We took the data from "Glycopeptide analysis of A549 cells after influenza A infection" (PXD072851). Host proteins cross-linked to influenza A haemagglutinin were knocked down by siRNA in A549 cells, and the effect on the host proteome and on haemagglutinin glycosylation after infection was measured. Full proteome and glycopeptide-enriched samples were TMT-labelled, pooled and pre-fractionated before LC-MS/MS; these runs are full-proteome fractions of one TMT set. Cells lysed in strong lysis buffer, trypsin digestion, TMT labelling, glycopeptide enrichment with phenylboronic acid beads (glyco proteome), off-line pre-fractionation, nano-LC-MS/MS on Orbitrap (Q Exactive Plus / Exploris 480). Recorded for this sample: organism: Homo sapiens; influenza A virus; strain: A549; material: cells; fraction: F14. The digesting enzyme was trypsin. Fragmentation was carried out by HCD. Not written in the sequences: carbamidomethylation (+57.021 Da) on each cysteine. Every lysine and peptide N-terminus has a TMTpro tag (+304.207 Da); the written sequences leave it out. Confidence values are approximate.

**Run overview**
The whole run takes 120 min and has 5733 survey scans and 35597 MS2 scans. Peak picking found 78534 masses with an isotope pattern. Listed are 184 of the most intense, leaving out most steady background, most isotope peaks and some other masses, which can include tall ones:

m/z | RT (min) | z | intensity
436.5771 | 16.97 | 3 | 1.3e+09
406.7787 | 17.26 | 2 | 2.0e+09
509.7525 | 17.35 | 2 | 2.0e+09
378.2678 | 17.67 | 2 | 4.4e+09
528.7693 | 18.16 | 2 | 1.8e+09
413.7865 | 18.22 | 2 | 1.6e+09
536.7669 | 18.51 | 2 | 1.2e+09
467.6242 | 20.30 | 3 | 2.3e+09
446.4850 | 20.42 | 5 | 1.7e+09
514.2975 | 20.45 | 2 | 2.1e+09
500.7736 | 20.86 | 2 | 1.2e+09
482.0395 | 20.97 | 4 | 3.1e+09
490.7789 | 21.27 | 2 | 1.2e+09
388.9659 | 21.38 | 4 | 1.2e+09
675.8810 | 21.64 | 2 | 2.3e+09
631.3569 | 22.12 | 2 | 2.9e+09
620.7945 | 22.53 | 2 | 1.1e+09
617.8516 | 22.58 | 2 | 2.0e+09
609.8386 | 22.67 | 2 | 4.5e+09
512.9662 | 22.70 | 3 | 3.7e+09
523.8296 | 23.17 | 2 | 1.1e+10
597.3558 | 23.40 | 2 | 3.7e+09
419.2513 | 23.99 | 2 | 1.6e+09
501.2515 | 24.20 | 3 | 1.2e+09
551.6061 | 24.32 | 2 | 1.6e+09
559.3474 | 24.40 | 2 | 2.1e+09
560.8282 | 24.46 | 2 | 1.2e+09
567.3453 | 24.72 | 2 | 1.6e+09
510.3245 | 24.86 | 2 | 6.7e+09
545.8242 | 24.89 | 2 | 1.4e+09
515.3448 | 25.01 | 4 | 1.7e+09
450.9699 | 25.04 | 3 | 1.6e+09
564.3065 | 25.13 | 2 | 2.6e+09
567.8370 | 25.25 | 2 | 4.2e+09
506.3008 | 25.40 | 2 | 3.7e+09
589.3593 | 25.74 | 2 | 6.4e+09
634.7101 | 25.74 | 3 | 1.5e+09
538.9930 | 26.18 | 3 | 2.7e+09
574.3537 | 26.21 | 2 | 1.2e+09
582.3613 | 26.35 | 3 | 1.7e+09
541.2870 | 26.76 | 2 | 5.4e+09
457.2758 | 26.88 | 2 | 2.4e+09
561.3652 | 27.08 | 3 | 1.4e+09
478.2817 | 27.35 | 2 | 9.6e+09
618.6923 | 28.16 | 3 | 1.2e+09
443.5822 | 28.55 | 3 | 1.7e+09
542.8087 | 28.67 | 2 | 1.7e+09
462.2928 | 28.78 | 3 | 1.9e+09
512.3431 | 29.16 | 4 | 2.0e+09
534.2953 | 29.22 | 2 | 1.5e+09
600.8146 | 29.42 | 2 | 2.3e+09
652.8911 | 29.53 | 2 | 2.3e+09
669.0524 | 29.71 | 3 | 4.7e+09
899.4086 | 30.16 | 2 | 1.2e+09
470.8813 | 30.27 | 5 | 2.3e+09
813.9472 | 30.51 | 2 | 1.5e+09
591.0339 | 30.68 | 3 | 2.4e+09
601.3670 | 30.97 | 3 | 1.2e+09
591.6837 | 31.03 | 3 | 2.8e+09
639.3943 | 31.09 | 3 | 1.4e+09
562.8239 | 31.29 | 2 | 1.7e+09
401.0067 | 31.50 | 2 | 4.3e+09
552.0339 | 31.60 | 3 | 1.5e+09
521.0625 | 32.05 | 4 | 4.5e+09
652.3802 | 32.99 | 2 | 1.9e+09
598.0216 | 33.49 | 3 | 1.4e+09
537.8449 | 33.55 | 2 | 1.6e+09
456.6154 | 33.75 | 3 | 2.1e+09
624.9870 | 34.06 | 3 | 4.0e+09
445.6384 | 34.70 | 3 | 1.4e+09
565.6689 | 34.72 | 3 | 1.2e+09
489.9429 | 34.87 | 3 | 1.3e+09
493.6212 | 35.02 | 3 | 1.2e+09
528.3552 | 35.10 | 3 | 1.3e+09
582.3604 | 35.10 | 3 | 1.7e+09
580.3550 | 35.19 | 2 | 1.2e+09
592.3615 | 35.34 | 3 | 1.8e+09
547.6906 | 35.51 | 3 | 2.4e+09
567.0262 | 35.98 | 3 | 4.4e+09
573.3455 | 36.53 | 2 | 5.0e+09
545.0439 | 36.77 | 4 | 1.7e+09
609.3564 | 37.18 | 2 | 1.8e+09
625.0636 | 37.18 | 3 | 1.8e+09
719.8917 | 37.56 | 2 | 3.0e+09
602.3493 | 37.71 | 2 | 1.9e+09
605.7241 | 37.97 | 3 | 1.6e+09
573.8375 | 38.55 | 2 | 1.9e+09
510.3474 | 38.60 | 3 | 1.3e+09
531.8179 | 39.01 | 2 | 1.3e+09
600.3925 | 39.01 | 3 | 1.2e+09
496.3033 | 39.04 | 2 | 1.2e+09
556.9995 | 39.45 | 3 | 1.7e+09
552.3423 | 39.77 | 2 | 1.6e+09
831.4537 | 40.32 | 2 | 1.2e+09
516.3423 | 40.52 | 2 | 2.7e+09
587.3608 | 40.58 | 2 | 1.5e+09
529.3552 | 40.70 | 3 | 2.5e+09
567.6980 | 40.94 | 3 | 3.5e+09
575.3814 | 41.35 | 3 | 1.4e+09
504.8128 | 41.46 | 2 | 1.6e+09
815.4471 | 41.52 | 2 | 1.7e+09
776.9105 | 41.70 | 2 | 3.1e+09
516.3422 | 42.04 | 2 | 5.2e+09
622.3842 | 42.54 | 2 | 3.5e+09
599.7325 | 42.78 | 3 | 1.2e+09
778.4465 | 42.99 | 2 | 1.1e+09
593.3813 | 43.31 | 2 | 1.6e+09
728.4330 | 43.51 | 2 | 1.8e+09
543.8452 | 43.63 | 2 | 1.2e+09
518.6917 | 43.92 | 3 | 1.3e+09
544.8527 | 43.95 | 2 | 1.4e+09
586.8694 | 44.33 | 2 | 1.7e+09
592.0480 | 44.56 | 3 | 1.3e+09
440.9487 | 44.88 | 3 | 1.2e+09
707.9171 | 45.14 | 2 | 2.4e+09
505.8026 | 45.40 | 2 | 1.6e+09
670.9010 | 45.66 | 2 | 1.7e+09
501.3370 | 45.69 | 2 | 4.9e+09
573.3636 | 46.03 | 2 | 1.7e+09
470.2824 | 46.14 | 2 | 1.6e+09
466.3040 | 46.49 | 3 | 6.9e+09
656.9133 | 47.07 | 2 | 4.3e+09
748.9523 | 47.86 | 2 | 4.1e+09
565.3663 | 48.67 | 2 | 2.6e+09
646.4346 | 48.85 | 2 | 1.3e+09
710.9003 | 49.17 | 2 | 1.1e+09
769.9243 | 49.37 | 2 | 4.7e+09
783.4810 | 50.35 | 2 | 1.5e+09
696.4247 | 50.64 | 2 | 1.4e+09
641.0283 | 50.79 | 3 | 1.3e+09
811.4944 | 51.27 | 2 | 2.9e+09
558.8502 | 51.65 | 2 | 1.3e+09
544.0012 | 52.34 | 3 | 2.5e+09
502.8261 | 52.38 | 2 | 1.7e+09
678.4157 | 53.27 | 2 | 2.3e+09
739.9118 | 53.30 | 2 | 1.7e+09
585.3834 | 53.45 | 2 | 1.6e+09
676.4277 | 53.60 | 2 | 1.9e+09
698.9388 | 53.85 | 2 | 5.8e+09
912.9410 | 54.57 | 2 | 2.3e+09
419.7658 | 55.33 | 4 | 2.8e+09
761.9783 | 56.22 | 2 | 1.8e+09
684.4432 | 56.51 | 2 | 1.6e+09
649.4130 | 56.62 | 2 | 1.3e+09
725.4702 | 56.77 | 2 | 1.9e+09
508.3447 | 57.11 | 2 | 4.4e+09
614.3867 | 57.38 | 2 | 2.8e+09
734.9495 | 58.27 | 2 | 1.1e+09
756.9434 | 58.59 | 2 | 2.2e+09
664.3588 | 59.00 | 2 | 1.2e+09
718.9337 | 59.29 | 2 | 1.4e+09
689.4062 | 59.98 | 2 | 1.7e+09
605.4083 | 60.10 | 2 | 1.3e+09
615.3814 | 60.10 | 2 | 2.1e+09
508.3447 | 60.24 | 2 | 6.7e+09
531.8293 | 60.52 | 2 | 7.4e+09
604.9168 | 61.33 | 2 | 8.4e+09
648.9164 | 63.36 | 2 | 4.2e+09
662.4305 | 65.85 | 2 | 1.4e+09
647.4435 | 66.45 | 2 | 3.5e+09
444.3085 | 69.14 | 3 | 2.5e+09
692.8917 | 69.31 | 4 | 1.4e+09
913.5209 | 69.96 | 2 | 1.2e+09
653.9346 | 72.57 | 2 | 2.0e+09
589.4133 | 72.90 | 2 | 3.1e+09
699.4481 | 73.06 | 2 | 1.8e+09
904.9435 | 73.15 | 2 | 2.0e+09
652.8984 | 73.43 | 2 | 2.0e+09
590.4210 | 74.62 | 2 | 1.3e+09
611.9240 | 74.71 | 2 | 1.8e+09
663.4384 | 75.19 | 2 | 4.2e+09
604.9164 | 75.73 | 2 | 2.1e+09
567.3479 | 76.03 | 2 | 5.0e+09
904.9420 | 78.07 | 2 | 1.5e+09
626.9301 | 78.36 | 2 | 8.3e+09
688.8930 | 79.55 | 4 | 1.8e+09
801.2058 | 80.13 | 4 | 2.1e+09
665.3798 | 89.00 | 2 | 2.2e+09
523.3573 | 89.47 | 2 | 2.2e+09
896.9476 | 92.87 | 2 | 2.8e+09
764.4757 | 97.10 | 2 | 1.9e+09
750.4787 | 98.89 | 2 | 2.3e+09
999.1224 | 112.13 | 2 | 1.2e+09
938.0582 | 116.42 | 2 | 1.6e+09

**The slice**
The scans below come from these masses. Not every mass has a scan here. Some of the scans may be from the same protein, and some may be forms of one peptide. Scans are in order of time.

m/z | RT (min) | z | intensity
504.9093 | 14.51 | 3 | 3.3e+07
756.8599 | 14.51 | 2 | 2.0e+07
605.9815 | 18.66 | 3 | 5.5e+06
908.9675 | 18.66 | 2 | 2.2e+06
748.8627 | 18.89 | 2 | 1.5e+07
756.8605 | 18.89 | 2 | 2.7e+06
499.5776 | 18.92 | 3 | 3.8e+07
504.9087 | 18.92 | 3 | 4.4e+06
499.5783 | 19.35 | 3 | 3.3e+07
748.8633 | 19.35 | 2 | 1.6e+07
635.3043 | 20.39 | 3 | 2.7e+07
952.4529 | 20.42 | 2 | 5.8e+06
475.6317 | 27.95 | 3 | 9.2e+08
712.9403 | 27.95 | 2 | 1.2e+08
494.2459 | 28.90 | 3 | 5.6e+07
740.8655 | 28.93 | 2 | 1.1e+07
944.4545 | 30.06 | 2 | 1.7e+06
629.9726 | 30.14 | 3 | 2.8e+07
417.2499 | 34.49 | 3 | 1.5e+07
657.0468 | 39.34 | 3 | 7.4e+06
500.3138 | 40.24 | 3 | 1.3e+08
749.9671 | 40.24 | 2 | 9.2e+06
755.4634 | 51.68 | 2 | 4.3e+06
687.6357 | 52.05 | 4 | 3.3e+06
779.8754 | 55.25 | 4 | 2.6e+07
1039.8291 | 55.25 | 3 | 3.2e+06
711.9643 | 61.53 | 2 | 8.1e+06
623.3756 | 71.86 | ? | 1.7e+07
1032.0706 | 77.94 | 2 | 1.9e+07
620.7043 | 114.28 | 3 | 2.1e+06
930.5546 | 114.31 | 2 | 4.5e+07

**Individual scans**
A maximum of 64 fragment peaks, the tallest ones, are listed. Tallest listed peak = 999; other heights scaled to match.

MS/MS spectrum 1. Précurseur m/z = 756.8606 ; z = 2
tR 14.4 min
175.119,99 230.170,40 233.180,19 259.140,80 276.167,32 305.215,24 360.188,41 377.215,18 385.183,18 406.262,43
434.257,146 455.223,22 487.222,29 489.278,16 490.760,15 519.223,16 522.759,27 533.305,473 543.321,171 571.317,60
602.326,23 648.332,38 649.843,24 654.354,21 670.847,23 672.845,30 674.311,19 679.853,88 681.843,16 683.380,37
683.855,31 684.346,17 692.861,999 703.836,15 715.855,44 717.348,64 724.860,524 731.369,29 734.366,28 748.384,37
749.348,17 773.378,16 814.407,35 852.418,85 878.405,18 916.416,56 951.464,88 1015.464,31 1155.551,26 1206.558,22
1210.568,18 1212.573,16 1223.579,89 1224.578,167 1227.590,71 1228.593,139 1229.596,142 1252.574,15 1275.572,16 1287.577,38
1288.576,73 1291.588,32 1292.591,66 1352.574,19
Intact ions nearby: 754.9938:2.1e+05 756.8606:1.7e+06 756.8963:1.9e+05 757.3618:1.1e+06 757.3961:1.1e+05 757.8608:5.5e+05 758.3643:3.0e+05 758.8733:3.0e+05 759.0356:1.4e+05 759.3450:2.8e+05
Ranked matches: {"EHM[Oxidation]M[Oxidation]DGVTTR": 0.99}
Protein: Protein kinase C alpha type (PRKCA, P17252)
Annotation: y1 at 175.119 | y2 at 276.167 | y3 at 377.215 | y5 at 533.305 | y6 at 648.332 | b1 at 434.257 | b2 at 571.317 | b6++ at 519.223 | y2-NH3 at 259.140 | y3-NH3 at 360.188 | y7-CH4SO at 731.369 | y8-CH4SO at 878.405 | y9-CH4SO at 1015.464 | b3-CH4SO at 654.354 | b5-CH4SO at 916.416 | a1 at 406.262 | a2 at 543.321 | precursor-CH4SO++ at 724.860 | cleaved tag at 305.215

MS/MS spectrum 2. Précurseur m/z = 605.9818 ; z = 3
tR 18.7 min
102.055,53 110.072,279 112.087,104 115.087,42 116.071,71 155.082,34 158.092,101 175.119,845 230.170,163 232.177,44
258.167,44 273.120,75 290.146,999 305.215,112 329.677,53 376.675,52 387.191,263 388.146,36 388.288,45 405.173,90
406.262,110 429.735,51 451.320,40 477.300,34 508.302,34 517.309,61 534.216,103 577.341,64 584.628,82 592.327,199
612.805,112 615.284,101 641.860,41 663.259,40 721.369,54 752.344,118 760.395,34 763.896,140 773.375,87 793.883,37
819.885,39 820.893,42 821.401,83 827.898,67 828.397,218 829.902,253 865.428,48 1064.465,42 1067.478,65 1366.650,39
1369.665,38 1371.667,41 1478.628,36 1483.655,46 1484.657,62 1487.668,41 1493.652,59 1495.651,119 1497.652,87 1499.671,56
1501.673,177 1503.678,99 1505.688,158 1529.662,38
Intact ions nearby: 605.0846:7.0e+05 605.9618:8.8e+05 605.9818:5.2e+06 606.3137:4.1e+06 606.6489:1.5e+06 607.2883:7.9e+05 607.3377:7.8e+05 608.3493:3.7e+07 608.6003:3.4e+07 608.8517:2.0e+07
Ranked matches: {"TADEKEEDDR": 0.99}
Protein: Zinc finger protein 106 (ZNF106, Q9H2Y7)
Annotation: y1 at 175.119 | y2 at 290.146 | y3 at 405.173 | y4 at 534.216 | y5 at 663.259 | y7++ at 612.805 | b1 at 406.262 | b2 at 477.300 | b3 at 592.327 | b4 at 721.369 | b5++ at 577.341 | b6++ at 641.860 | b8++ at 763.896 | b9++ at 821.401 | y1-NH3 at 158.092 | y2-NH3 at 273.120 | y3-NH3 at 388.146 | immonium E at 102.055 | immonium R-NH3 at 112.087 | cleaved tag at 305.215

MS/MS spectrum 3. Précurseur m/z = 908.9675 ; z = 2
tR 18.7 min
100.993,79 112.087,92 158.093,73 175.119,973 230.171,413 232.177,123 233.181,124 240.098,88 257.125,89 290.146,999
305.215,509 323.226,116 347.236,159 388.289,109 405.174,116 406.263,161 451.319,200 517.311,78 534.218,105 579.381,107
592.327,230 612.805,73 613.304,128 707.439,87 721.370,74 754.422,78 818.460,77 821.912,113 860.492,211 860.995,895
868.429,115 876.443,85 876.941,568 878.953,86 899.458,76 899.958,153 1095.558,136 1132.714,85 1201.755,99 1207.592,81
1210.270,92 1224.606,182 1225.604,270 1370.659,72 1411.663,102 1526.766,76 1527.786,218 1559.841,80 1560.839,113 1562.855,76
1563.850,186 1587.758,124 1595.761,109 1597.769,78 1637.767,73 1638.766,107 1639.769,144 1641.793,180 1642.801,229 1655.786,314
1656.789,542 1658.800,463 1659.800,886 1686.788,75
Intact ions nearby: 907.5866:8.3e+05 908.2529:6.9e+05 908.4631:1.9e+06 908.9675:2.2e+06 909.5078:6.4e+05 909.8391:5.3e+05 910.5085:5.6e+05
Ranked matches: {"TADEKEEDDR via the M+1 peak": 0.99}
Protein: Zinc finger protein 106 (ZNF106, Q9H2Y7)
Annotation: y1 at 175.119 | y2 at 290.146 | y3 at 405.174 | y4 at 534.218 | y6 at 1095.558 | y7 at 1224.606 | y7++ at 612.805 | b1 at 406.263 | b3 at 592.327 | b4 at 721.370 | y1-NH3 at 158.093 | precursor-H2O++ at 899.458 | precursor-NH3++ at 899.958 | immonium R-NH3 at 112.087 | cleaved tag at 305.215 | y7++ iso1 at 613.304 | y7 iso1 at 1225.604

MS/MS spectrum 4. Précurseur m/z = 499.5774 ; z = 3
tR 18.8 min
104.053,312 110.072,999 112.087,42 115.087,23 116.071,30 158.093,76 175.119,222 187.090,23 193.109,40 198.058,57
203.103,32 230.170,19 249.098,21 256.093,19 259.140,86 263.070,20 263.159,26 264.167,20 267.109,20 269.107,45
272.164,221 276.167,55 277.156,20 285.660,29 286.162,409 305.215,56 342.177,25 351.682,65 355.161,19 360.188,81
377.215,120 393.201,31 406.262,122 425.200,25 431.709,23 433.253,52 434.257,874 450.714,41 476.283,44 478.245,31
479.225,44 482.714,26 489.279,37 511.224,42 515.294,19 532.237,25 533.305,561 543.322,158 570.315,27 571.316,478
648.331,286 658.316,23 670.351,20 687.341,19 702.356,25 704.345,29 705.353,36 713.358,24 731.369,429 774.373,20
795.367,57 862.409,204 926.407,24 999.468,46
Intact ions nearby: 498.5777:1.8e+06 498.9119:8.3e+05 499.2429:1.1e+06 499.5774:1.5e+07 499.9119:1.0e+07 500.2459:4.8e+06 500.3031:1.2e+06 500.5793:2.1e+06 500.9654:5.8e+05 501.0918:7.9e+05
Against scan 1, the neutral mass is about 16.00 Da lighter. Shared peaks include scan 1's b1, b2, y1, y2, y3, y5 and y6. Moved by the same mass, divided by the ion's charge: scan 1's b6++ to 511.224.
Ranked matches: {"EHMM[Oxidation]DGVTTR": 0.99}
Protein: Protein kinase C alpha type (PRKCA, P17252)
Annotation: y1 at 175.119 | y2 at 276.167 | y3 at 377.215 | y4 at 476.283 | y5 at 533.305 | y6 at 648.331 | y7 at 795.367 | y8 at 926.407 | y9++ at 532.237 | y9+++ at 355.161 | b1 at 434.257 | b2 at 571.316 | b2++ at 286.162 | b3 at 702.356 | b3++ at 351.682 | b4++ at 425.200 | b5++ at 482.714 | b6++ at 511.224 | y1-NH3 at 158.093 | y2-NH3 at 259.140 | y3-NH3 at 360.188 | y5-H2O at 515.294 | y7-CH4SO at 731.369 | y8-CH4SO at 862.409 | y9-CH4SO at 999.468 | b2-H2O++ at 277.156 | a1 at 406.262 | a2 at 543.322 | precursor-CH4SO+++ at 478.245 | int(TT) at 203.103 | int(M[Oxidation]D) at 263.070 | int(HM) at 269.107 | immonium M at 104.053 | immonium H at 110.072 | immonium R-NH3 at 112.087 | cleaved tag at 305.215

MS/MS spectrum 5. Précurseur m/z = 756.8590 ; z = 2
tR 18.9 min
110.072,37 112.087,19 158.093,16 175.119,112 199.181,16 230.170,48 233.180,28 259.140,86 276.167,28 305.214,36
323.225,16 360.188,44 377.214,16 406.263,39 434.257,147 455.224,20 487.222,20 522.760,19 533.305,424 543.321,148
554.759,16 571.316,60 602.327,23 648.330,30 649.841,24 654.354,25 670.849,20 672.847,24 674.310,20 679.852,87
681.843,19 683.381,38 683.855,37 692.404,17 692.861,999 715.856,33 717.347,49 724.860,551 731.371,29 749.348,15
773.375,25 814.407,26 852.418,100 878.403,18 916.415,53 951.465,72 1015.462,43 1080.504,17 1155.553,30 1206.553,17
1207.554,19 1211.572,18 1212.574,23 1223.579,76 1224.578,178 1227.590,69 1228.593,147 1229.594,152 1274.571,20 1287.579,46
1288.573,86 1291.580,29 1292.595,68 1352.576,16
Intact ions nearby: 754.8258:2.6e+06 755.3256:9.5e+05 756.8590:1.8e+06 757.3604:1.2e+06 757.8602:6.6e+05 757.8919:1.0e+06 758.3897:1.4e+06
The same precursor as scan 1, but 4 min later. Recurring here: scan 1's b1, b2, y1, y2, y3, y5 and y6.
Ranked matches: {"EHM[Oxidation]M[Oxidation]DGVTTR": 0.99}
Protein: Protein kinase C alpha type (PRKCA, P17252)
Annotation: y1 at 175.119 | y2 at 276.167 | y3 at 377.214 | y5 at 533.305 | y6 at 648.330 | b1 at 434.257 | b2 at 571.316 | y1-NH3 at 158.093 | y2-NH3 at 259.140 | y3-NH3 at 360.188 | y7-CH4SO at 731.371 | y8-CH4SO at 878.403 | y9-CH4SO at 1015.462 | b3-CH4SO at 654.354 | b5-CH4SO at 916.415 | a1 at 406.263 | a2 at 543.321 | precursor-CH4SO++ at 724.860 | immonium H at 110.072 | immonium R-NH3 at 112.087 | cleaved tag at 305.214

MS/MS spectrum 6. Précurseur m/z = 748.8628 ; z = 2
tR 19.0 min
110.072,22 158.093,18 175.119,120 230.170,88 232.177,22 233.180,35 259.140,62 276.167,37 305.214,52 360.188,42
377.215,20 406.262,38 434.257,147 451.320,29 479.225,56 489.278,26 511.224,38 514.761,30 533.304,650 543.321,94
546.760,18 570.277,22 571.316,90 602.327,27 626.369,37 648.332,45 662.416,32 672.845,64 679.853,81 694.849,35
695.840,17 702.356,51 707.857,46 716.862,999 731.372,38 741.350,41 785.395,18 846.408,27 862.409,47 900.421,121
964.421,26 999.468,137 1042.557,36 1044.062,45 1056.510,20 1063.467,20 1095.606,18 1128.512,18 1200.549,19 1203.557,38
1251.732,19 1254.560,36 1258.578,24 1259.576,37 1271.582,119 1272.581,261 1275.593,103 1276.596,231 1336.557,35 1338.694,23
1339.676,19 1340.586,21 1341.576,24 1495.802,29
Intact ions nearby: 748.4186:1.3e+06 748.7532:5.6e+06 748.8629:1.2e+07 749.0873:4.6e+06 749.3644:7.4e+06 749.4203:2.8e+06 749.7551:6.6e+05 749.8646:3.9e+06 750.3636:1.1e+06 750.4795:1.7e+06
Same neutral mass as scan 4, in a different charge state and at about the same time. Shared peaks include that scan's b2, b3, b6++, y1, y2, y3, y5 and y6.
Ranked matches: {"EHMM[Oxidation]DGVTTR": 0.95}
Protein: Protein kinase C alpha type (PRKCA, P17252)
Annotation: y1 at 175.119 | y2 at 276.167 | y3 at 377.215 | y5 at 533.304 | y6 at 648.332 | y9 at 1063.467 | b1 at 434.257 | b2 at 571.316 | b3 at 702.356 | b5 at 964.421 | b6++ at 511.224 | y1-NH3 at 158.093 | y2-NH3 at 259.140 | y3-NH3 at 360.188 | y7-CH4SO at 731.372 | y8-CH4SO at 862.409 | y9-CH4SO at 999.468 | b4-CH4SO at 785.395 | b5-CH4SO at 900.421 | b7-CH4SO at 1056.510 | b8-H2O at 1203.557 | a1 at 406.262 | a2 at 543.321 | precursor-CH4SO++ at 716.862 | immonium H at 110.072 | cleaved tag at 305.214

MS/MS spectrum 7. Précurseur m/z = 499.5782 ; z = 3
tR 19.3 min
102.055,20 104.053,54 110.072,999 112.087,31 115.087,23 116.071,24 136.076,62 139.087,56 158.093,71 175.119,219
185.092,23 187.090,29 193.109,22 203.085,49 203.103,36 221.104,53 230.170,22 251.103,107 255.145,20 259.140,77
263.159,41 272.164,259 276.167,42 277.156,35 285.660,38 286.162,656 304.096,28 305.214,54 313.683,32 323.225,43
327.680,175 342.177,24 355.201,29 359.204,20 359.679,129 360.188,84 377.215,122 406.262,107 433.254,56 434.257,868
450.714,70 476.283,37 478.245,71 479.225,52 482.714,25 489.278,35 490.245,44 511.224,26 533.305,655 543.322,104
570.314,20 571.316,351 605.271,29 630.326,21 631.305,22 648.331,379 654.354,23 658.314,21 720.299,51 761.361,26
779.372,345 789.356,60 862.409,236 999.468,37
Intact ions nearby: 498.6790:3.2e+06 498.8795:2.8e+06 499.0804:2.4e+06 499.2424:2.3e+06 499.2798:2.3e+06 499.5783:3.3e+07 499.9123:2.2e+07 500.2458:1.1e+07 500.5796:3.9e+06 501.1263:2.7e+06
Same neutral mass as scan 6, in a different charge state and at about the same time. A modification may sit on another residue here, which would move the fragments between the two sites. Shared peaks include scan 6's b1, b2, b6++, y1, y2, y3, y5 and y6.
Ranked matches: {"EHM[Oxidation]MDGVTTR": 0.99}
Protein: Protein kinase C alpha type (PRKCA, P17252)
Annotation: y1 at 175.119 | y2 at 276.167 | y3 at 377.215 | y4 at 476.283 | y5 at 533.305 | y6 at 648.331 | y7 at 779.372 | b1 at 434.257 | b2 at 571.316 | b2++ at 286.162 | b3++ at 359.679 | b5++ at 482.714 | b6++ at 511.224 | y1-NH3 at 158.093 | y2-NH3 at 259.140 | y3-H2O at 359.204 | y3-NH3 at 360.188 | y6-H2O at 630.326 | y6-NH3 at 631.305 | y7-H2O at 761.361 | y8-CH4SO at 862.409 | y9-CH4SO at 999.468 | b2-H2O++ at 277.156 | b3-CH4SO at 654.354 | a1 at 406.262 | a2 at 543.322 | precursor-CH4SO+++ at 478.245 | int(TT-H2O) at 185.092 | int(TT) at 203.103 | int(MDG) at 304.096 | immonium E at 102.055 | immonium M at 104.053 | immonium H at 110.072 | immonium R-NH3 at 112.087 | cleaved tag at 305.214

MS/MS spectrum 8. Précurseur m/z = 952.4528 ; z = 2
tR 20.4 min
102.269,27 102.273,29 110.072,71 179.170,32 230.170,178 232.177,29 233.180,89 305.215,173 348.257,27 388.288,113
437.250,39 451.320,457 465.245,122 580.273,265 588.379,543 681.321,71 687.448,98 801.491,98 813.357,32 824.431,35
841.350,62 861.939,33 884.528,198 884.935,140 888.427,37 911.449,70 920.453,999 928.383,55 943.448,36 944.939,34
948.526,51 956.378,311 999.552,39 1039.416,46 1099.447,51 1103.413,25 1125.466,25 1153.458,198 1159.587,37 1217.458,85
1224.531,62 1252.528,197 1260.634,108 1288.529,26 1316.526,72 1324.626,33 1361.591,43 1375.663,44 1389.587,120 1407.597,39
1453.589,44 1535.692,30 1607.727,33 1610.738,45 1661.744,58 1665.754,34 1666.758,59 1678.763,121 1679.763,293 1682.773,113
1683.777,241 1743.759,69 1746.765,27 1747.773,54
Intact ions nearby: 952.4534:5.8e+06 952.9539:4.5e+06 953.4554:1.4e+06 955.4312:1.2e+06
Ranked matches: {"CDTCDM[Oxidation]NVHK": 0.99}
Protein: Protein kinase C alpha type (PRKCA, P17252)
Annotation: y1 at 451.320 | y2 at 588.379 | y3 at 687.448 | y4 at 801.491 | y5 at 948.526 | y8 at 1324.626 | b1 at 465.245 | b2 at 580.273 | b3 at 681.321 | b4 at 841.350 | b5 at 956.378 | b6 at 1103.413 | b7 at 1217.458 | b8 at 1316.526 | b9 at 1453.589 | y5-CH4SO at 884.528 | y6-CH4SO at 999.552 | y7-CH4SO at 1159.587 | y8-CH4SO at 1260.634 | y9-CH4SO at 1375.663 | b6-CH4SO at 1039.416 | b7-CH4SO at 1153.458 | b8-CH4SO at 1252.528 | b9-CH4SO at 1389.587 | a1 at 437.250 | a4 at 813.357 | a5 at 928.383 | a8 at 1288.529 | precursor-CH4SO++ at 920.453 | precursor-H2O++ at 943.448 | immonium H at 110.072 | cleaved tag at 305.215

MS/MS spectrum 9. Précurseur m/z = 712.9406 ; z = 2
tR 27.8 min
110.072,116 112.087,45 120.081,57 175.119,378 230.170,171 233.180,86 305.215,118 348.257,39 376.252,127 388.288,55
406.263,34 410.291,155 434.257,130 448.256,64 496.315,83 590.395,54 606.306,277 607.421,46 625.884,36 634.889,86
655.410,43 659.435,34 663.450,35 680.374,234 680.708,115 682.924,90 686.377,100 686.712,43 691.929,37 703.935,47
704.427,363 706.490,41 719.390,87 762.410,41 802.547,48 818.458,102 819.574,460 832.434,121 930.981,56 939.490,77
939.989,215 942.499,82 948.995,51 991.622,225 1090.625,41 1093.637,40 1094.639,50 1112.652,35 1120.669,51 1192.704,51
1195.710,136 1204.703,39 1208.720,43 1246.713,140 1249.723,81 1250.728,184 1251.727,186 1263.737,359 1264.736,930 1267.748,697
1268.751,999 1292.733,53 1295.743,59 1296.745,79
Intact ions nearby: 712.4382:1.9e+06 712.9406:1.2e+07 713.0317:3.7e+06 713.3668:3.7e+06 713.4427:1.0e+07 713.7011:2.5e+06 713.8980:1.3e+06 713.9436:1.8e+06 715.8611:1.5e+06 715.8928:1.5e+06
Ranked matches: {"EGDIVKR": 0.99}
Protein: ATP synthase F(1) complex subunit alpha, mitochondrial (ATP5F1A, P25705)
Annotation: y1 at 175.119 | y2 at 607.421 | y3 at 706.490 | y4 at 819.574 | y4++ at 410.291 | y6 at 991.622 | y6++ at 496.315 | b1 at 434.257 | b3 at 606.306 | b4 at 719.390 | b5 at 818.458 | b6++ at 625.884 | y2-NH3 at 590.395 | y4-NH3 at 802.547 | a1 at 406.263 | precursor-H2O++ at 703.935 | precursor-NH3++ at 704.427 | immonium R-NH3 at 112.087 | cleaved tag at 305.215

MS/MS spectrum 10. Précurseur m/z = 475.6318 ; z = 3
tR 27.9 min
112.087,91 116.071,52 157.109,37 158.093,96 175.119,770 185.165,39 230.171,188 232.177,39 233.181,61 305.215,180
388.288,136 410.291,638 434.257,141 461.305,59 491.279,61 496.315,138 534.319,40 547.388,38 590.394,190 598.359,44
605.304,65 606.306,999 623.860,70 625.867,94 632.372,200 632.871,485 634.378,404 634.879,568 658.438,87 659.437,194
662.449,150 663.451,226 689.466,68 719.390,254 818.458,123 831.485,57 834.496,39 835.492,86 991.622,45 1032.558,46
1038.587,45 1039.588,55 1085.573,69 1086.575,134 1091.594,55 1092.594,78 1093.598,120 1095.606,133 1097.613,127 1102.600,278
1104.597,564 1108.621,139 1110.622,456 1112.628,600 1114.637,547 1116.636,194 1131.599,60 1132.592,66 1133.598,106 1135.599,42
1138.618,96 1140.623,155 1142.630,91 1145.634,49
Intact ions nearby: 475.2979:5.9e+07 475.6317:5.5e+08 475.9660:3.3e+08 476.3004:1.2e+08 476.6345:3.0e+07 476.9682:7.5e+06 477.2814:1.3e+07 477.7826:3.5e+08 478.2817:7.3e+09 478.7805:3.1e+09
Same neutral mass as scan 9, at another charge and at about the same time. Shared peaks include that scan's b1, b3, b4, b5, y1, y4++, y6 and y6++.
Ranked matches: {"EGDIVKR": 0.99}
Protein: ATP synthase F(1) complex subunit alpha, mitochondrial (ATP5F1A, P25705)
Annotation: y1 at 175.119 | y4++ at 410.291 | y6 at 991.622 | y6++ at 496.315 | b1 at 434.257 | b2 at 491.279 | b3 at 606.306 | b4 at 719.390 | b5 at 818.458 | y1-H2O at 157.109 | y1-NH3 at 158.093 | y2-NH3 at 590.394 | y3-NH3 at 689.466 | immonium R-NH3 at 112.087 | cleaved tag at 305.215

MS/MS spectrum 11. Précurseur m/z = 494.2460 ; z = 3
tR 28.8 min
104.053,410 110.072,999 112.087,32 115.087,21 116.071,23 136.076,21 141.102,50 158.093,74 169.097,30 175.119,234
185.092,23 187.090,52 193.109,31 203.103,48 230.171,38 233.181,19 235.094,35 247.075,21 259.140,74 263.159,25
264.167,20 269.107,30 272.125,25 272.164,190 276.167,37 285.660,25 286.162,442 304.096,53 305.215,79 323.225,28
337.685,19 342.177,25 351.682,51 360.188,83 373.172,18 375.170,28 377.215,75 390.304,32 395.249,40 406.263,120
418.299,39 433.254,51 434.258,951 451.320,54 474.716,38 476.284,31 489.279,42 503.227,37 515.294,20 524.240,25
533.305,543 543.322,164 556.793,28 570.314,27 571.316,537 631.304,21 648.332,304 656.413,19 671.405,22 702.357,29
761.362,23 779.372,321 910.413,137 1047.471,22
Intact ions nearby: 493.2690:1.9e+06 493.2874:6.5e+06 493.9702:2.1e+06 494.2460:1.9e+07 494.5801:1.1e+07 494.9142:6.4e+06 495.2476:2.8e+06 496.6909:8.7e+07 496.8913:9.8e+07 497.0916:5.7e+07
Compared with scan 4, this peptide measures about 15.99 Da lighter. The peaks in common include that scan's b3, b3++, y1, y2, y3, y4, y5 and y6. Moved by the same mass, divided by the ion's charge: that scan's b5++ to 474.716, b6++ to 503.227, y7 to 779.372, y8 to 910.413, y9++ to 524.240.
Ranked matches: {"EHMMDGVTTR": 0.99}
Protein: Protein kinase C alpha type (PRKCA, P17252)
Annotation: y1 at 175.119 | y2 at 276.167 | y3 at 377.215 | y4 at 476.284 | y5 at 533.305 | y6 at 648.332 | y7 at 779.372 | y8 at 910.413 | y9 at 1047.471 | y9++ at 524.240 | b1 at 434.258 | b2 at 571.316 | b2++ at 286.162 | b3 at 702.357 | b3++ at 351.682 | b5++ at 474.716 | b6++ at 503.227 | y1-NH3 at 158.093 | y2-NH3 at 259.140 | y3-NH3 at 360.188 | y5-H2O at 515.294 | y6-NH3 at 631.304 | y7-H2O at 761.362 | a1 at 406.263 | a2 at 543.322 | int(TT-H2O) at 185.092 | int(TT) at 203.103 | int(MD) at 247.075 | int(HM) at 269.107 | int(DGV) at 272.125 | int(MDG) at 304.096 | int(DGVT) at 373.172 | immonium M at 104.053 | immonium H at 110.072 | immonium R-NH3 at 112.087 | cleaved tag at 305.215

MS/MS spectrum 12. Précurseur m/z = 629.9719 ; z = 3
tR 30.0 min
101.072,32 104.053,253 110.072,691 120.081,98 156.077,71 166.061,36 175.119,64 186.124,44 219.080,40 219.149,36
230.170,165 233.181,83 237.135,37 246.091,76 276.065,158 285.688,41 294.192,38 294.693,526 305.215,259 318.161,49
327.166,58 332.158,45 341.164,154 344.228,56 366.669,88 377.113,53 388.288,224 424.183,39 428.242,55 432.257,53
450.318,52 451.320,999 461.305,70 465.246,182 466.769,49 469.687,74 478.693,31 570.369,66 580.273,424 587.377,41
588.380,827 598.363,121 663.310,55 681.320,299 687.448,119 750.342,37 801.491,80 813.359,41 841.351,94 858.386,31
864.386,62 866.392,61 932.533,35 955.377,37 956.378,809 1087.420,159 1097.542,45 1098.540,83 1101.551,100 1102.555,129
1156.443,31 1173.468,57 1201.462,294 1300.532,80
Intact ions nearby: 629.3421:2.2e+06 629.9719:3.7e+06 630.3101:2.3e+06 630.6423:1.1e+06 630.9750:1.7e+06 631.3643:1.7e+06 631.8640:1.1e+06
Against scan 8, this peptide measures about 16.00 Da lighter. Shared peaks include that scan's b2, b3, b4, b5, y1, y2, y3 and y4. Moved by the same mass: scan 8's b6 to 1087.420, b7 to 1201.462, b8 to 1300.532, y5 to 932.533.
Ranked matches: {"CDTCDMNVHK": 0.99}
Protein: Protein kinase C alpha type (PRKCA, P17252)
Annotation: y1 at 451.320 | y2 at 588.380 | y2++ at 294.693 | y3 at 687.448 | y3++ at 344.228 | y4 at 801.491 | y5 at 932.533 | y5++ at 466.769 | b1 at 465.246 | b2 at 580.273 | b3 at 681.320 | b4 at 841.351 | b5 at 956.378 | b6 at 1087.420 | b7 at 1201.462 | b8 at 1300.532 | y2-H2O at 570.369 | b3-H2O at 663.310 | a4 at 813.359 | a7 at 1173.468 | int(VH) at 237.135 | int(MN) at 246.091 | int(CD) at 276.065 | int(DTC) at 377.113 | immonium M at 104.053 | immonium H at 110.072 | cleaved tag at 305.215

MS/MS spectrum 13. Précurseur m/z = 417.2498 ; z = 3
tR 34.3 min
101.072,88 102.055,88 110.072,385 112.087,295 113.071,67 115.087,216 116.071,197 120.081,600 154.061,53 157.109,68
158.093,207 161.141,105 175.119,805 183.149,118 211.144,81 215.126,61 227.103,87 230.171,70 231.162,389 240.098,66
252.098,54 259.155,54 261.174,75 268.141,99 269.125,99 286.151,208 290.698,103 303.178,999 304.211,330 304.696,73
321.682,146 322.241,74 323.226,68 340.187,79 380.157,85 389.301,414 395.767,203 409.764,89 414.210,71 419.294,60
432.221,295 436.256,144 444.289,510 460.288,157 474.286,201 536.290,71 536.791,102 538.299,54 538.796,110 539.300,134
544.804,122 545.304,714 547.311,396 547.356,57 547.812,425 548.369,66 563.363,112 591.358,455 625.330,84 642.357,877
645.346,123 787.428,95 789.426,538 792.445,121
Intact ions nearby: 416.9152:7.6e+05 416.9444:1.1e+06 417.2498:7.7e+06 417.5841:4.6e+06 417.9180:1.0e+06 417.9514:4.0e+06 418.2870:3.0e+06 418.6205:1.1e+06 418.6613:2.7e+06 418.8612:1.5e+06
Ranked matches: {"RFPLEQR": 0.99}
Protein: Mitochondrial disaggregase (CLPB, Q9H078)
Annotation: y1 at 175.119 | y2 at 303.178 | y3 at 432.221 | y4 at 545.304 | y5 at 642.357 | y5++ at 321.682 | y6 at 789.426 | b1++ at 231.162 | b2++ at 304.696 | b4++ at 409.764 | b5++ at 474.286 | y1-H2O at 157.109 | y1-NH3 at 158.093 | y2-NH3 at 286.151 | y3-H2O at 414.210 | y5-NH3 at 625.330 | b2-NH3 at 591.358 | int(PL-CO) at 183.149 | int(PL) at 211.144 | int(PLE) at 340.187 | immonium Q at 101.072 | immonium E at 102.055 | immonium R-NH3 at 112.087 | immonium F at 120.081

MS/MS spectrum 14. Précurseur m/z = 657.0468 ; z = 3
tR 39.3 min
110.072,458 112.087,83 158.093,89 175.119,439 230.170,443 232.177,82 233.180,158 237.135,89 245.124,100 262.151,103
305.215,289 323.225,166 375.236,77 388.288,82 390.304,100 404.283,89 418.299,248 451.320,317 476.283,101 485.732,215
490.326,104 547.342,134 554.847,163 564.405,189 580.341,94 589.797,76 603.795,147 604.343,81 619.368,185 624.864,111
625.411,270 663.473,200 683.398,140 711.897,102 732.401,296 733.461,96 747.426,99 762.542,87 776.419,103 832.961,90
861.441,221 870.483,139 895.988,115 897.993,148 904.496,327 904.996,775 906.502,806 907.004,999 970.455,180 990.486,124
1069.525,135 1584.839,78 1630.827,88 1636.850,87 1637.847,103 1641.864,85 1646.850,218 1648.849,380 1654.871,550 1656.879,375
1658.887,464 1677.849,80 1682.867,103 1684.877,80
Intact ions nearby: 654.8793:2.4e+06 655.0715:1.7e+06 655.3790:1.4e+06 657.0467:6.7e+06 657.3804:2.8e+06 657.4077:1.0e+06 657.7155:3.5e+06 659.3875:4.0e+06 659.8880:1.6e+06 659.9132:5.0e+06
Ranked matches: {"LEKEEQQTLSR": 0.99}
Protein: E3 ubiquitin-protein ligase TRIM38 (TRIM38, O00635)
Annotation: y1 at 175.119 | y2 at 262.151 | y3 at 375.236 | y4 at 476.283 | y5 at 604.343 | y6 at 732.401 | y7 at 861.441 | y8 at 990.486 | y9++ at 711.897 | y10++ at 776.419 | b1 at 418.299 | b2 at 547.342 | b3++ at 490.326 | b4++ at 554.847 | b5++ at 619.368 | b6++ at 683.398 | b7++ at 747.426 | y1-NH3 at 158.093 | y2-NH3 at 245.124 | a1 at 390.304 | immonium R-NH3 at 112.087 | cleaved tag at 305.215

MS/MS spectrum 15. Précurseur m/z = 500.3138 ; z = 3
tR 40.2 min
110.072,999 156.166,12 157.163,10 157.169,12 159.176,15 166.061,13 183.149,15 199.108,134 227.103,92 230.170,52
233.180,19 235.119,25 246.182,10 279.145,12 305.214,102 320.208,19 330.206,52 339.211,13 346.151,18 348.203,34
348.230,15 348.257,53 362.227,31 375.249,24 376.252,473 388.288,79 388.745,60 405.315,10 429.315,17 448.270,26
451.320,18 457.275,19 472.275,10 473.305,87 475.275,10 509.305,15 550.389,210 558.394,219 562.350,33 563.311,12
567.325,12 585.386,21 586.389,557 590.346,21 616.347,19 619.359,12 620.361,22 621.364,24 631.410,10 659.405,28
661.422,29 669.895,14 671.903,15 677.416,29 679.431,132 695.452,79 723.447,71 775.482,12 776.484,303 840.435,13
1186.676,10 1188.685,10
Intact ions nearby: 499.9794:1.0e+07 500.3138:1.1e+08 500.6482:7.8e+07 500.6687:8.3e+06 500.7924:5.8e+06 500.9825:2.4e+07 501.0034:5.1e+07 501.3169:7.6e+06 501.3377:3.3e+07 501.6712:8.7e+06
Ranked matches: {"APLHPEKV": 0.99}
Protein: Mitochondrial disaggregase (CLPB, Q9H078)
Annotation: y2 at 550.389 | y3 at 679.431 | y4 at 776.484 | y4++ at 388.745 | y5++ at 457.275 | b1 at 376.252 | b2 at 473.305 | b3 at 586.389 | b4 at 723.447 | b4++ at 362.227 | b6++ at 475.275 | y3-H2O at 661.422 | y5-H2O++ at 448.270 | a1 at 348.257 | a3 at 558.394 | a4 at 695.452 | int(PE-CO) at 199.108 | int(PE) at 227.103 | int(HP) at 235.119 | int(PLH) at 348.203 | int(EK) at 562.350 | int(PEK) at 659.405 | immonium H at 110.072 | cleaved tag at 305.214

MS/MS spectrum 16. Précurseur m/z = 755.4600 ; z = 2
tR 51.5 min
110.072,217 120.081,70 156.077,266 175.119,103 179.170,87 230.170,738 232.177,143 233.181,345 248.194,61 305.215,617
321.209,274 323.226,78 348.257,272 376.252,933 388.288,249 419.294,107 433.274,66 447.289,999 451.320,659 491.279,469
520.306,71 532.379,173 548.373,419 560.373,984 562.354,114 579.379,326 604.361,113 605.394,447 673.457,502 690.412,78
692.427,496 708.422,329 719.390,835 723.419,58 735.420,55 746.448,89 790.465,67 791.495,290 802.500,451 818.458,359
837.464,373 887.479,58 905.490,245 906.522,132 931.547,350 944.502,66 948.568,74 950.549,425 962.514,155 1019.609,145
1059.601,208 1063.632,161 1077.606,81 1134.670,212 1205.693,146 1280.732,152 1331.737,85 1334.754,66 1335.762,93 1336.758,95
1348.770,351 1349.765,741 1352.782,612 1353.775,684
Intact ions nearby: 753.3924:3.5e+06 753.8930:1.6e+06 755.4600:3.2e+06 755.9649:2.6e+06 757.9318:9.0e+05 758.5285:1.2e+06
Ranked matches: {"AAIIEEQK": 0.99}
Protein: Coiled-coil domain-containing protein 91 (CCDC91, Q7Z6B0)
Annotation: y1 at 451.320 | y2 at 579.379 | y3 at 708.422 | y4 at 837.464 | y5 at 950.549 | y6 at 1063.632 | y7 at 1134.670 | b1 at 376.252 | b2 at 447.289 | b3 at 560.373 | b4 at 673.457 | b5 at 802.500 | b6 at 931.547 | b7 at 1059.601 | y2-NH3 at 562.354 | y3-H2O at 690.412 | a1 at 348.257 | a2 at 419.294 | a3 at 532.379 | precursor-H2O++ at 746.448 | cleaved tag at 305.215

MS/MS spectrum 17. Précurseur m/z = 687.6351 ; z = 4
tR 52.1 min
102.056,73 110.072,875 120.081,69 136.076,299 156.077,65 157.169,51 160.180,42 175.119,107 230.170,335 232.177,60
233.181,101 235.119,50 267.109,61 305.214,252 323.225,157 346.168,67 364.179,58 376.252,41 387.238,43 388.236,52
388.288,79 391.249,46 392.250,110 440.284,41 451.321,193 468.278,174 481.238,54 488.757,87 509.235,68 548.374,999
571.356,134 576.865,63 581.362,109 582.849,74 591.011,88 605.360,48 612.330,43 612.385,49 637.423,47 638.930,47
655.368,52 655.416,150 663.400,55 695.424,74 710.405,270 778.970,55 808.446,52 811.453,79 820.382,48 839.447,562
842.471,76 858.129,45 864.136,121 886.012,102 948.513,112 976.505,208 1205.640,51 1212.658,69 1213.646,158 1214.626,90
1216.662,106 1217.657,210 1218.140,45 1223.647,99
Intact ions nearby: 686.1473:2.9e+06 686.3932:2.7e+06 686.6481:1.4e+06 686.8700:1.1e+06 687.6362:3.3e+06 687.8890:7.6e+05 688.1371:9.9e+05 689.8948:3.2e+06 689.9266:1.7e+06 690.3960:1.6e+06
Ranked matches: no confident match

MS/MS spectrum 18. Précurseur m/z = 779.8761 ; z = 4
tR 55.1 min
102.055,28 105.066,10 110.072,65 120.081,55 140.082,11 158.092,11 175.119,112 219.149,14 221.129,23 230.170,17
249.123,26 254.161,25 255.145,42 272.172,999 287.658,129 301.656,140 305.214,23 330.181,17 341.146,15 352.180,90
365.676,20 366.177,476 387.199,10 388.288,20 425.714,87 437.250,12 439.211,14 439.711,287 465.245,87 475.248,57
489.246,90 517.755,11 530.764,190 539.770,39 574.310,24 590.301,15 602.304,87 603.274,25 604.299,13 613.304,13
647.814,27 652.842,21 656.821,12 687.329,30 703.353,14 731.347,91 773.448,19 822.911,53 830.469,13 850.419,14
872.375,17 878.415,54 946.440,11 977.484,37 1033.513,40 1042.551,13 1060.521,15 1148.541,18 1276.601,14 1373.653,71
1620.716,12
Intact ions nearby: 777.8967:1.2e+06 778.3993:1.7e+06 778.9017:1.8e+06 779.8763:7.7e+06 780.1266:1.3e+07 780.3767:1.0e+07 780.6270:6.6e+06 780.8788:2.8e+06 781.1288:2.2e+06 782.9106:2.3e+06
Ranked matches: {"CHEFVTFSCPGADKGPDTDDPR": 0.99}
Protein: Protein kinase C alpha type (PRKCA, P17252)
Annotation: y1 at 175.119 | y2 at 272.172 | y3 at 387.199 | y5 at 603.274 | y8 at 872.375 | y9++ at 652.842 | y13++ at 822.911 | y15++ at 946.440 | b1 at 465.245 | b2 at 602.304 | b2++ at 301.656 | b3 at 731.347 | b3++ at 366.177 | b4 at 878.415 | b4++ at 439.711 | b5 at 977.484 | b5++ at 489.246 | b6++ at 539.770 | b7++ at 613.304 | b8++ at 656.821 | y1-NH3 at 158.092 | y2-H2O at 254.161 | y2-NH3 at 255.145 | b6-H2O at 1060.521 | b6-H2O++ at 530.764 | b7-H2O++ at 604.299 | b8-H2O++ at 647.814 | a1 at 437.250 | a2 at 574.310 | a3 at 703.353 | a4 at 850.419 | int(TF-CO) at 221.129 | int(TF) at 249.123 | int(PGAD) at 341.146 | int(PGADK) at 773.448 | int(PGADKG) at 830.469 | immonium E at 102.055 | immonium H at 110.072 | immonium F at 120.081 | cleaved tag at 305.214

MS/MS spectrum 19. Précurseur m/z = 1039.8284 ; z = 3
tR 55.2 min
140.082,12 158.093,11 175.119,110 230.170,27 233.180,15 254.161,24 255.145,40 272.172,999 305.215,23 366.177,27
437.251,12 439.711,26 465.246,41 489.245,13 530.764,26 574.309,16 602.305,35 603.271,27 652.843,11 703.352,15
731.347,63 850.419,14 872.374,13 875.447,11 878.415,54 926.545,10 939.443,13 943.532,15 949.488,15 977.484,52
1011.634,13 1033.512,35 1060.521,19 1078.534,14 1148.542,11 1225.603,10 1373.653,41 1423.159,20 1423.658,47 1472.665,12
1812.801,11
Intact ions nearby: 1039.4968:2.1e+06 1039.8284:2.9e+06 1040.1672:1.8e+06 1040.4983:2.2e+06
Ranked matches: {"CHEFVTFSCPGADKGPDTDDPR via the M+1 peak": 0.99}
Protein: Protein kinase C alpha type (PRKCA, P17252)
Annotation: y1 at 175.119 | y2 at 272.172 | y5 at 603.271 | y8 at 872.374 | y9++ at 652.843 | b1 at 465.246 | b2 at 602.305 | b3 at 731.347 | b3++ at 366.177 | b4 at 878.415 | b4++ at 439.711 | b5 at 977.484 | b5++ at 489.245 | b6 at 1078.534 | b7 at 1225.603 | b9 at 1472.665 | b13 at 1812.801 | b20++ at 1423.159 | y1-NH3 at 158.093 | y2-H2O at 254.161 | y2-NH3 at 255.145 | b6-H2O at 1060.521 | b6-H2O++ at 530.764 | a1 at 437.251 | a2 at 574.309 | a3 at 703.352 | a4 at 850.419 | a5 at 949.488 | cleaved tag at 305.215 | b20++ iso1 at 1423.658

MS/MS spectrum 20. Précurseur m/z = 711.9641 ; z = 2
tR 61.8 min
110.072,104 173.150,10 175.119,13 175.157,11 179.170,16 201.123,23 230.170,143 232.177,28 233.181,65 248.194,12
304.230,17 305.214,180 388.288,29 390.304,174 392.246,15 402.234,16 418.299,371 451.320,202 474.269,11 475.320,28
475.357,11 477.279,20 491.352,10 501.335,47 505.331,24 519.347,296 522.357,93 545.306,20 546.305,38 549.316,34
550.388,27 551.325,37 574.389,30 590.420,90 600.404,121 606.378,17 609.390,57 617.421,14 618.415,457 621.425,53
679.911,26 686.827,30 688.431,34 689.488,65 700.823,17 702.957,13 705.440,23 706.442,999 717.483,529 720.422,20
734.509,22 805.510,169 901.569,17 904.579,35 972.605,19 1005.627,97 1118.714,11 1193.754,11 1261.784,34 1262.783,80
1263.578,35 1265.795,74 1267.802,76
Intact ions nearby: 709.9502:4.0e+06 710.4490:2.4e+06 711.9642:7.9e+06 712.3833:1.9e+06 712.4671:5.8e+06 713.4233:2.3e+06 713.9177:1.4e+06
Ranked matches: {"ITVVPSAK": 0.99}
Protein: GTP-binding protein 4 (GTPBP4, Q9BZE4)
Annotation: y1 at 451.320 | y2 at 522.357 | y3 at 609.390 | y4 at 706.442 | y5 at 805.510 | y6 at 904.579 | y7 at 1005.627 | b1 at 418.299 | b2 at 519.347 | b3 at 618.415 | b4 at 717.483 | b6 at 901.569 | b7 at 972.605 | y2-NH3 at 505.331 | y4-H2O at 688.431 | b2-H2O at 501.335 | b3-H2O at 600.404 | a1 at 390.304 | a2 at 491.352 | a3 at 590.420 | a4 at 689.488 | precursor-H2O++ at 702.957 | int(TV) at 201.123 | cleaved tag at 305.214

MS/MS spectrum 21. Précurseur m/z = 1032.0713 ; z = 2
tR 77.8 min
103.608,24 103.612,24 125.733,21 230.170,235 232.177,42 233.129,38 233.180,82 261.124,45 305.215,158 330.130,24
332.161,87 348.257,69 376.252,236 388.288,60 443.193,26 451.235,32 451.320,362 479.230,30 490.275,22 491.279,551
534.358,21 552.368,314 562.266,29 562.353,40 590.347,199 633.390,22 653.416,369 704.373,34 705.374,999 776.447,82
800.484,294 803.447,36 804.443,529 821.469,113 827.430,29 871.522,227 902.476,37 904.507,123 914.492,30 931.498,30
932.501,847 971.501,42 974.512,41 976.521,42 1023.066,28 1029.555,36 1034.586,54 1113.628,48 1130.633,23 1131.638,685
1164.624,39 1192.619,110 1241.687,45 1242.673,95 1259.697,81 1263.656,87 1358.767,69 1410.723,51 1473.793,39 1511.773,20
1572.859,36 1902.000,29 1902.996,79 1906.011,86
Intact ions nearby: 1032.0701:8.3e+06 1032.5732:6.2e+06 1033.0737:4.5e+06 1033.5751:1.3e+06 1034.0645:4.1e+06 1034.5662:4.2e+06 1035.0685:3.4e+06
Ranked matches: {"ADVDVQPYAFTTK": 0.99}
Protein: GTP-binding protein 4 (GTPBP4, Q9BZE4)
Annotation: y1 at 451.320 | y2 at 552.368 | y3 at 653.416 | y4 at 800.484 | y5 at 871.522 | y6 at 1034.586 | y7 at 1131.638 | y8 at 1259.697 | y9 at 1358.767 | y10 at 1473.793 | y11 at 1572.859 | b1 at 376.252 | b2 at 491.279 | b3 at 590.347 | b4 at 705.374 | b5 at 804.443 | b6 at 932.501 | b7 at 1029.555 | b8 at 1192.619 | b9 at 1263.656 | b10 at 1410.723 | b11 at 1511.773 | y2-H2O at 534.358 | y7-H2O at 1113.628 | y8-H2O at 1241.687 | y8-NH3 at 1242.673 | b6-H2O at 914.492 | a1 at 348.257 | a3 at 562.353 | a5 at 776.447 | a6 at 904.507 | a8 at 1164.624 | precursor-H2O++ at 1023.066 | int(PY-CO) at 233.129 | int(PY) at 261.124 | int(DVD) at 330.130 | int(PYA) at 332.161 | int(PYAF) at 479.230 | cleaved tag at 305.215

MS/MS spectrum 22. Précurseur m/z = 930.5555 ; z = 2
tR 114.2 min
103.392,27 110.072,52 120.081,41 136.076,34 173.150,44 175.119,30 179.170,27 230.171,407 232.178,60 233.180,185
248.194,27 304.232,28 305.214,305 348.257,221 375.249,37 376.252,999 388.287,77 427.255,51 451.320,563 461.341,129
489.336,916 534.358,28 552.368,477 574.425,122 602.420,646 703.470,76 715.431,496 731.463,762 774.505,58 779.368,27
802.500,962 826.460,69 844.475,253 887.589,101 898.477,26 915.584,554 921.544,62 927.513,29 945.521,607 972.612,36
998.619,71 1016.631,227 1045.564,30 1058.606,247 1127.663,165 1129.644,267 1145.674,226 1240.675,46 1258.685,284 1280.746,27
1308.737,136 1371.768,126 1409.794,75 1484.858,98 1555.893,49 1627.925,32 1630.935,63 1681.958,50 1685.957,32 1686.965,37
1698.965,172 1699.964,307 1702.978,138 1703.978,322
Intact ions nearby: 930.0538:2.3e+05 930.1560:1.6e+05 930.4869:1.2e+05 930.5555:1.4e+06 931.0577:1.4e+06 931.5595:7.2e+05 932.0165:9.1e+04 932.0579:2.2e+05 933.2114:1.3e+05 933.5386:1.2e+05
Ranked matches: {"ALIEAITEYTK": 0.99}
Protein: Diablo IAP-binding mitochondrial protein (DIABLO, Q9NR28)
Annotation: y1 at 451.320 | y2 at 552.368 | y3 at 715.431 | y4 at 844.475 | y5 at 945.521 | y6 at 1058.606 | y7 at 1129.644 | y8 at 1258.685 | y9 at 1371.768 | y10 at 1484.858 | b1 at 376.252 | b2 at 489.336 | b3 at 602.420 | b4 at 731.463 | b5 at 802.500 | b6 at 915.584 | b7 at 1016.631 | b8 at 1145.674 | b9 at 1308.737 | b10 at 1409.794 | y2-H2O at 534.358 | y4-H2O at 826.460 | y5-H2O at 927.513 | y8-H2O at 1240.675 | b7-H2O at 998.619 | b8-H2O at 1127.663 | a1 at 348.257 | a2 at 461.341 | a3 at 574.425 | a4 at 703.470 | a5 at 774.505 | a6 at 887.589 | a9 at 1280.746 | precursor-H2O++ at 921.544 | int(LIEA) at 427.255 | immonium Y at 136.076 | cleaved tag at 305.214

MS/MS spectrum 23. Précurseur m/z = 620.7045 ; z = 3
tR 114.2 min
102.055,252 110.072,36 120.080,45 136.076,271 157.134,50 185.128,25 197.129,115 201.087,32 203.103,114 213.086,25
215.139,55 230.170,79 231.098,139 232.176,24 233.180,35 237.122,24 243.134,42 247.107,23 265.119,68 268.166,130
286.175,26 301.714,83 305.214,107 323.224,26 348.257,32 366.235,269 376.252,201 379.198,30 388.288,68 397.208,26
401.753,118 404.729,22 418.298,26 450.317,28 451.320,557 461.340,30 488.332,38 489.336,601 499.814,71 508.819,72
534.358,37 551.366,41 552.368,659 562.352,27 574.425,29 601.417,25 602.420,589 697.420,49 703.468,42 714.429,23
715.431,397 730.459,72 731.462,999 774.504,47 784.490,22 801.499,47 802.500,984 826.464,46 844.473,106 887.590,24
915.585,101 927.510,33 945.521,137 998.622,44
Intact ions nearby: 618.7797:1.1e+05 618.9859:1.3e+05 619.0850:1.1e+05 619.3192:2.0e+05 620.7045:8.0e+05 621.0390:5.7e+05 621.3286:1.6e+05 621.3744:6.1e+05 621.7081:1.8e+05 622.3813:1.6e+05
Same neutral mass as scan 22, in a different charge state and at about the same time. Recurring here: that scan's b4, b5, b6, y1, y2, y3, y4 and y5.
Ranked matches: {"ALIEAITEYTK": 0.99}
Protein: Diablo IAP-binding mitochondrial protein (DIABLO, Q9NR28)
Annotation: y1 at 451.320 | y2 at 552.368 | y3 at 715.431 | y4 at 844.473 | y5 at 945.521 | b1 at 376.252 | b2 at 489.336 | b3 at 602.420 | b4 at 731.462 | b5 at 802.500 | b6 at 915.585 | y2-H2O at 534.358 | y3-H2O at 697.420 | y4-H2O at 826.464 | y5-H2O at 927.510 | b5-H2O at 784.490 | b7-H2O at 998.622 | a1 at 348.257 | a2 at 461.340 | a3 at 574.425 | a4 at 703.468 | a5 at 774.504 | a6 at 887.590 | int(AI-CO) at 157.134 | int(AI) at 185.128 | int(IT-H2O) at 197.129 | int(EA) at 201.087 | int(TE-CO) at 203.103 | int(TE-H2O) at 213.086 | int(IT) at 215.139 | int(TE) at 231.098 | int(YT-CO) at 237.122 | int(IE) at 243.134 | int(YT-H2O) at 247.107 | int(YT) at 265.119 | int(AIT-H2O) at 268.166 | int(AIT) at 286.175 | immonium E at 102.055 | immonium Y at 136.076 | cleaved tag at 305.214

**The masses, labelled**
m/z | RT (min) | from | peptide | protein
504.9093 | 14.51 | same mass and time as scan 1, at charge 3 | EHM[Oxidation]M[Oxidation]DGVTTR | PRKCA
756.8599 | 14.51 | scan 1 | EHM[Oxidation]M[Oxidation]DGVTTR | PRKCA
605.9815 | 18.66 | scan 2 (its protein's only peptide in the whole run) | TADEKEEDDR | ZNF106 (rests on one peptide)
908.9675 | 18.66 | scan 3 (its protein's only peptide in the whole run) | TADEKEEDDR via the M+1 peak | ZNF106 (rests on one peptide)
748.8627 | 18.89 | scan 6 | EHMM[Oxidation]DGVTTR | PRKCA
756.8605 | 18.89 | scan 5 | EHM[Oxidation]M[Oxidation]DGVTTR | PRKCA
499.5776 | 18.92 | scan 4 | EHMM[Oxidation]DGVTTR | PRKCA
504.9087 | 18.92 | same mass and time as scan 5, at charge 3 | EHM[Oxidation]M[Oxidation]DGVTTR | PRKCA
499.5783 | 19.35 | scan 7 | EHM[Oxidation]MDGVTTR | PRKCA
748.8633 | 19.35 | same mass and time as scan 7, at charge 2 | EHM[Oxidation]MDGVTTR | PRKCA
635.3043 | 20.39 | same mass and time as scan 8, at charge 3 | CDTCDM[Oxidation]NVHK | PRKCA
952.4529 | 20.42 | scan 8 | CDTCDM[Oxidation]NVHK | PRKCA
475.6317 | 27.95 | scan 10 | EGDIVKR | ATP5F1A
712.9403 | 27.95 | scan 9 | EGDIVKR | ATP5F1A
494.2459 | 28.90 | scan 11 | EHMMDGVTTR | PRKCA
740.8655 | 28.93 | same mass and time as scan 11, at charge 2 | EHMMDGVTTR | PRKCA
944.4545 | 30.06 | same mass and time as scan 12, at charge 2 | CDTCDMNVHK | PRKCA
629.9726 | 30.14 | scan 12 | CDTCDMNVHK | PRKCA
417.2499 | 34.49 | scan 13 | RFPLEQR | CLPB
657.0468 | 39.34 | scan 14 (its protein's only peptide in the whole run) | LEKEEQQTLSR | TRIM38 (rests on one peptide)
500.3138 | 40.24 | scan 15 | APLHPEKV | CLPB
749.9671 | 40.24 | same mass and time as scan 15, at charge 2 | APLHPEKV | CLPB
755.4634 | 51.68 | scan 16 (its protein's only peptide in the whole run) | AAIIEEQK | CCDC91 (rests on one peptide)
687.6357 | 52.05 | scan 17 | unassigned | -
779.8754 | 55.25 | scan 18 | CHEFVTFSCPGADKGPDTDDPR | PRKCA
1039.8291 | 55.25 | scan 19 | CHEFVTFSCPGADKGPDTDDPR via the M+1 peak | PRKCA
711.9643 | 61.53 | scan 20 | ITVVPSAK | GTPBP4
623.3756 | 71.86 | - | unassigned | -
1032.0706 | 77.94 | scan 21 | ADVDVQPYAFTTK | GTPBP4
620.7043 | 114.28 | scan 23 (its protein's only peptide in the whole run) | ALIEAITEYTK | DIABLO (rests on one peptide)
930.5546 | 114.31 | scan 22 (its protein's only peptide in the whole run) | ALIEAITEYTK | DIABLO (rests on one peptide)

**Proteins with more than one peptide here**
- Scans 1, 4, 5, 6, 7, 8, 11, 12, 18 and 19: 3 peptides of Protein kinase C alpha type (PRKCA, P17252). These scans cover residues 78-99, 132-141 and 487-496 of its 672 residues.
- Scans 13 and 15: 2 peptides of Mitochondrial disaggregase (CLPB, Q9H078). These scans cover residues 336-342 and 696-703 of its 707 residues.
- Scans 20 and 21: 2 peptides of GTP-binding protein 4 (GTPBP4, Q9BZE4). These scans cover residues 9-16 and 191-203 of its 634 residues.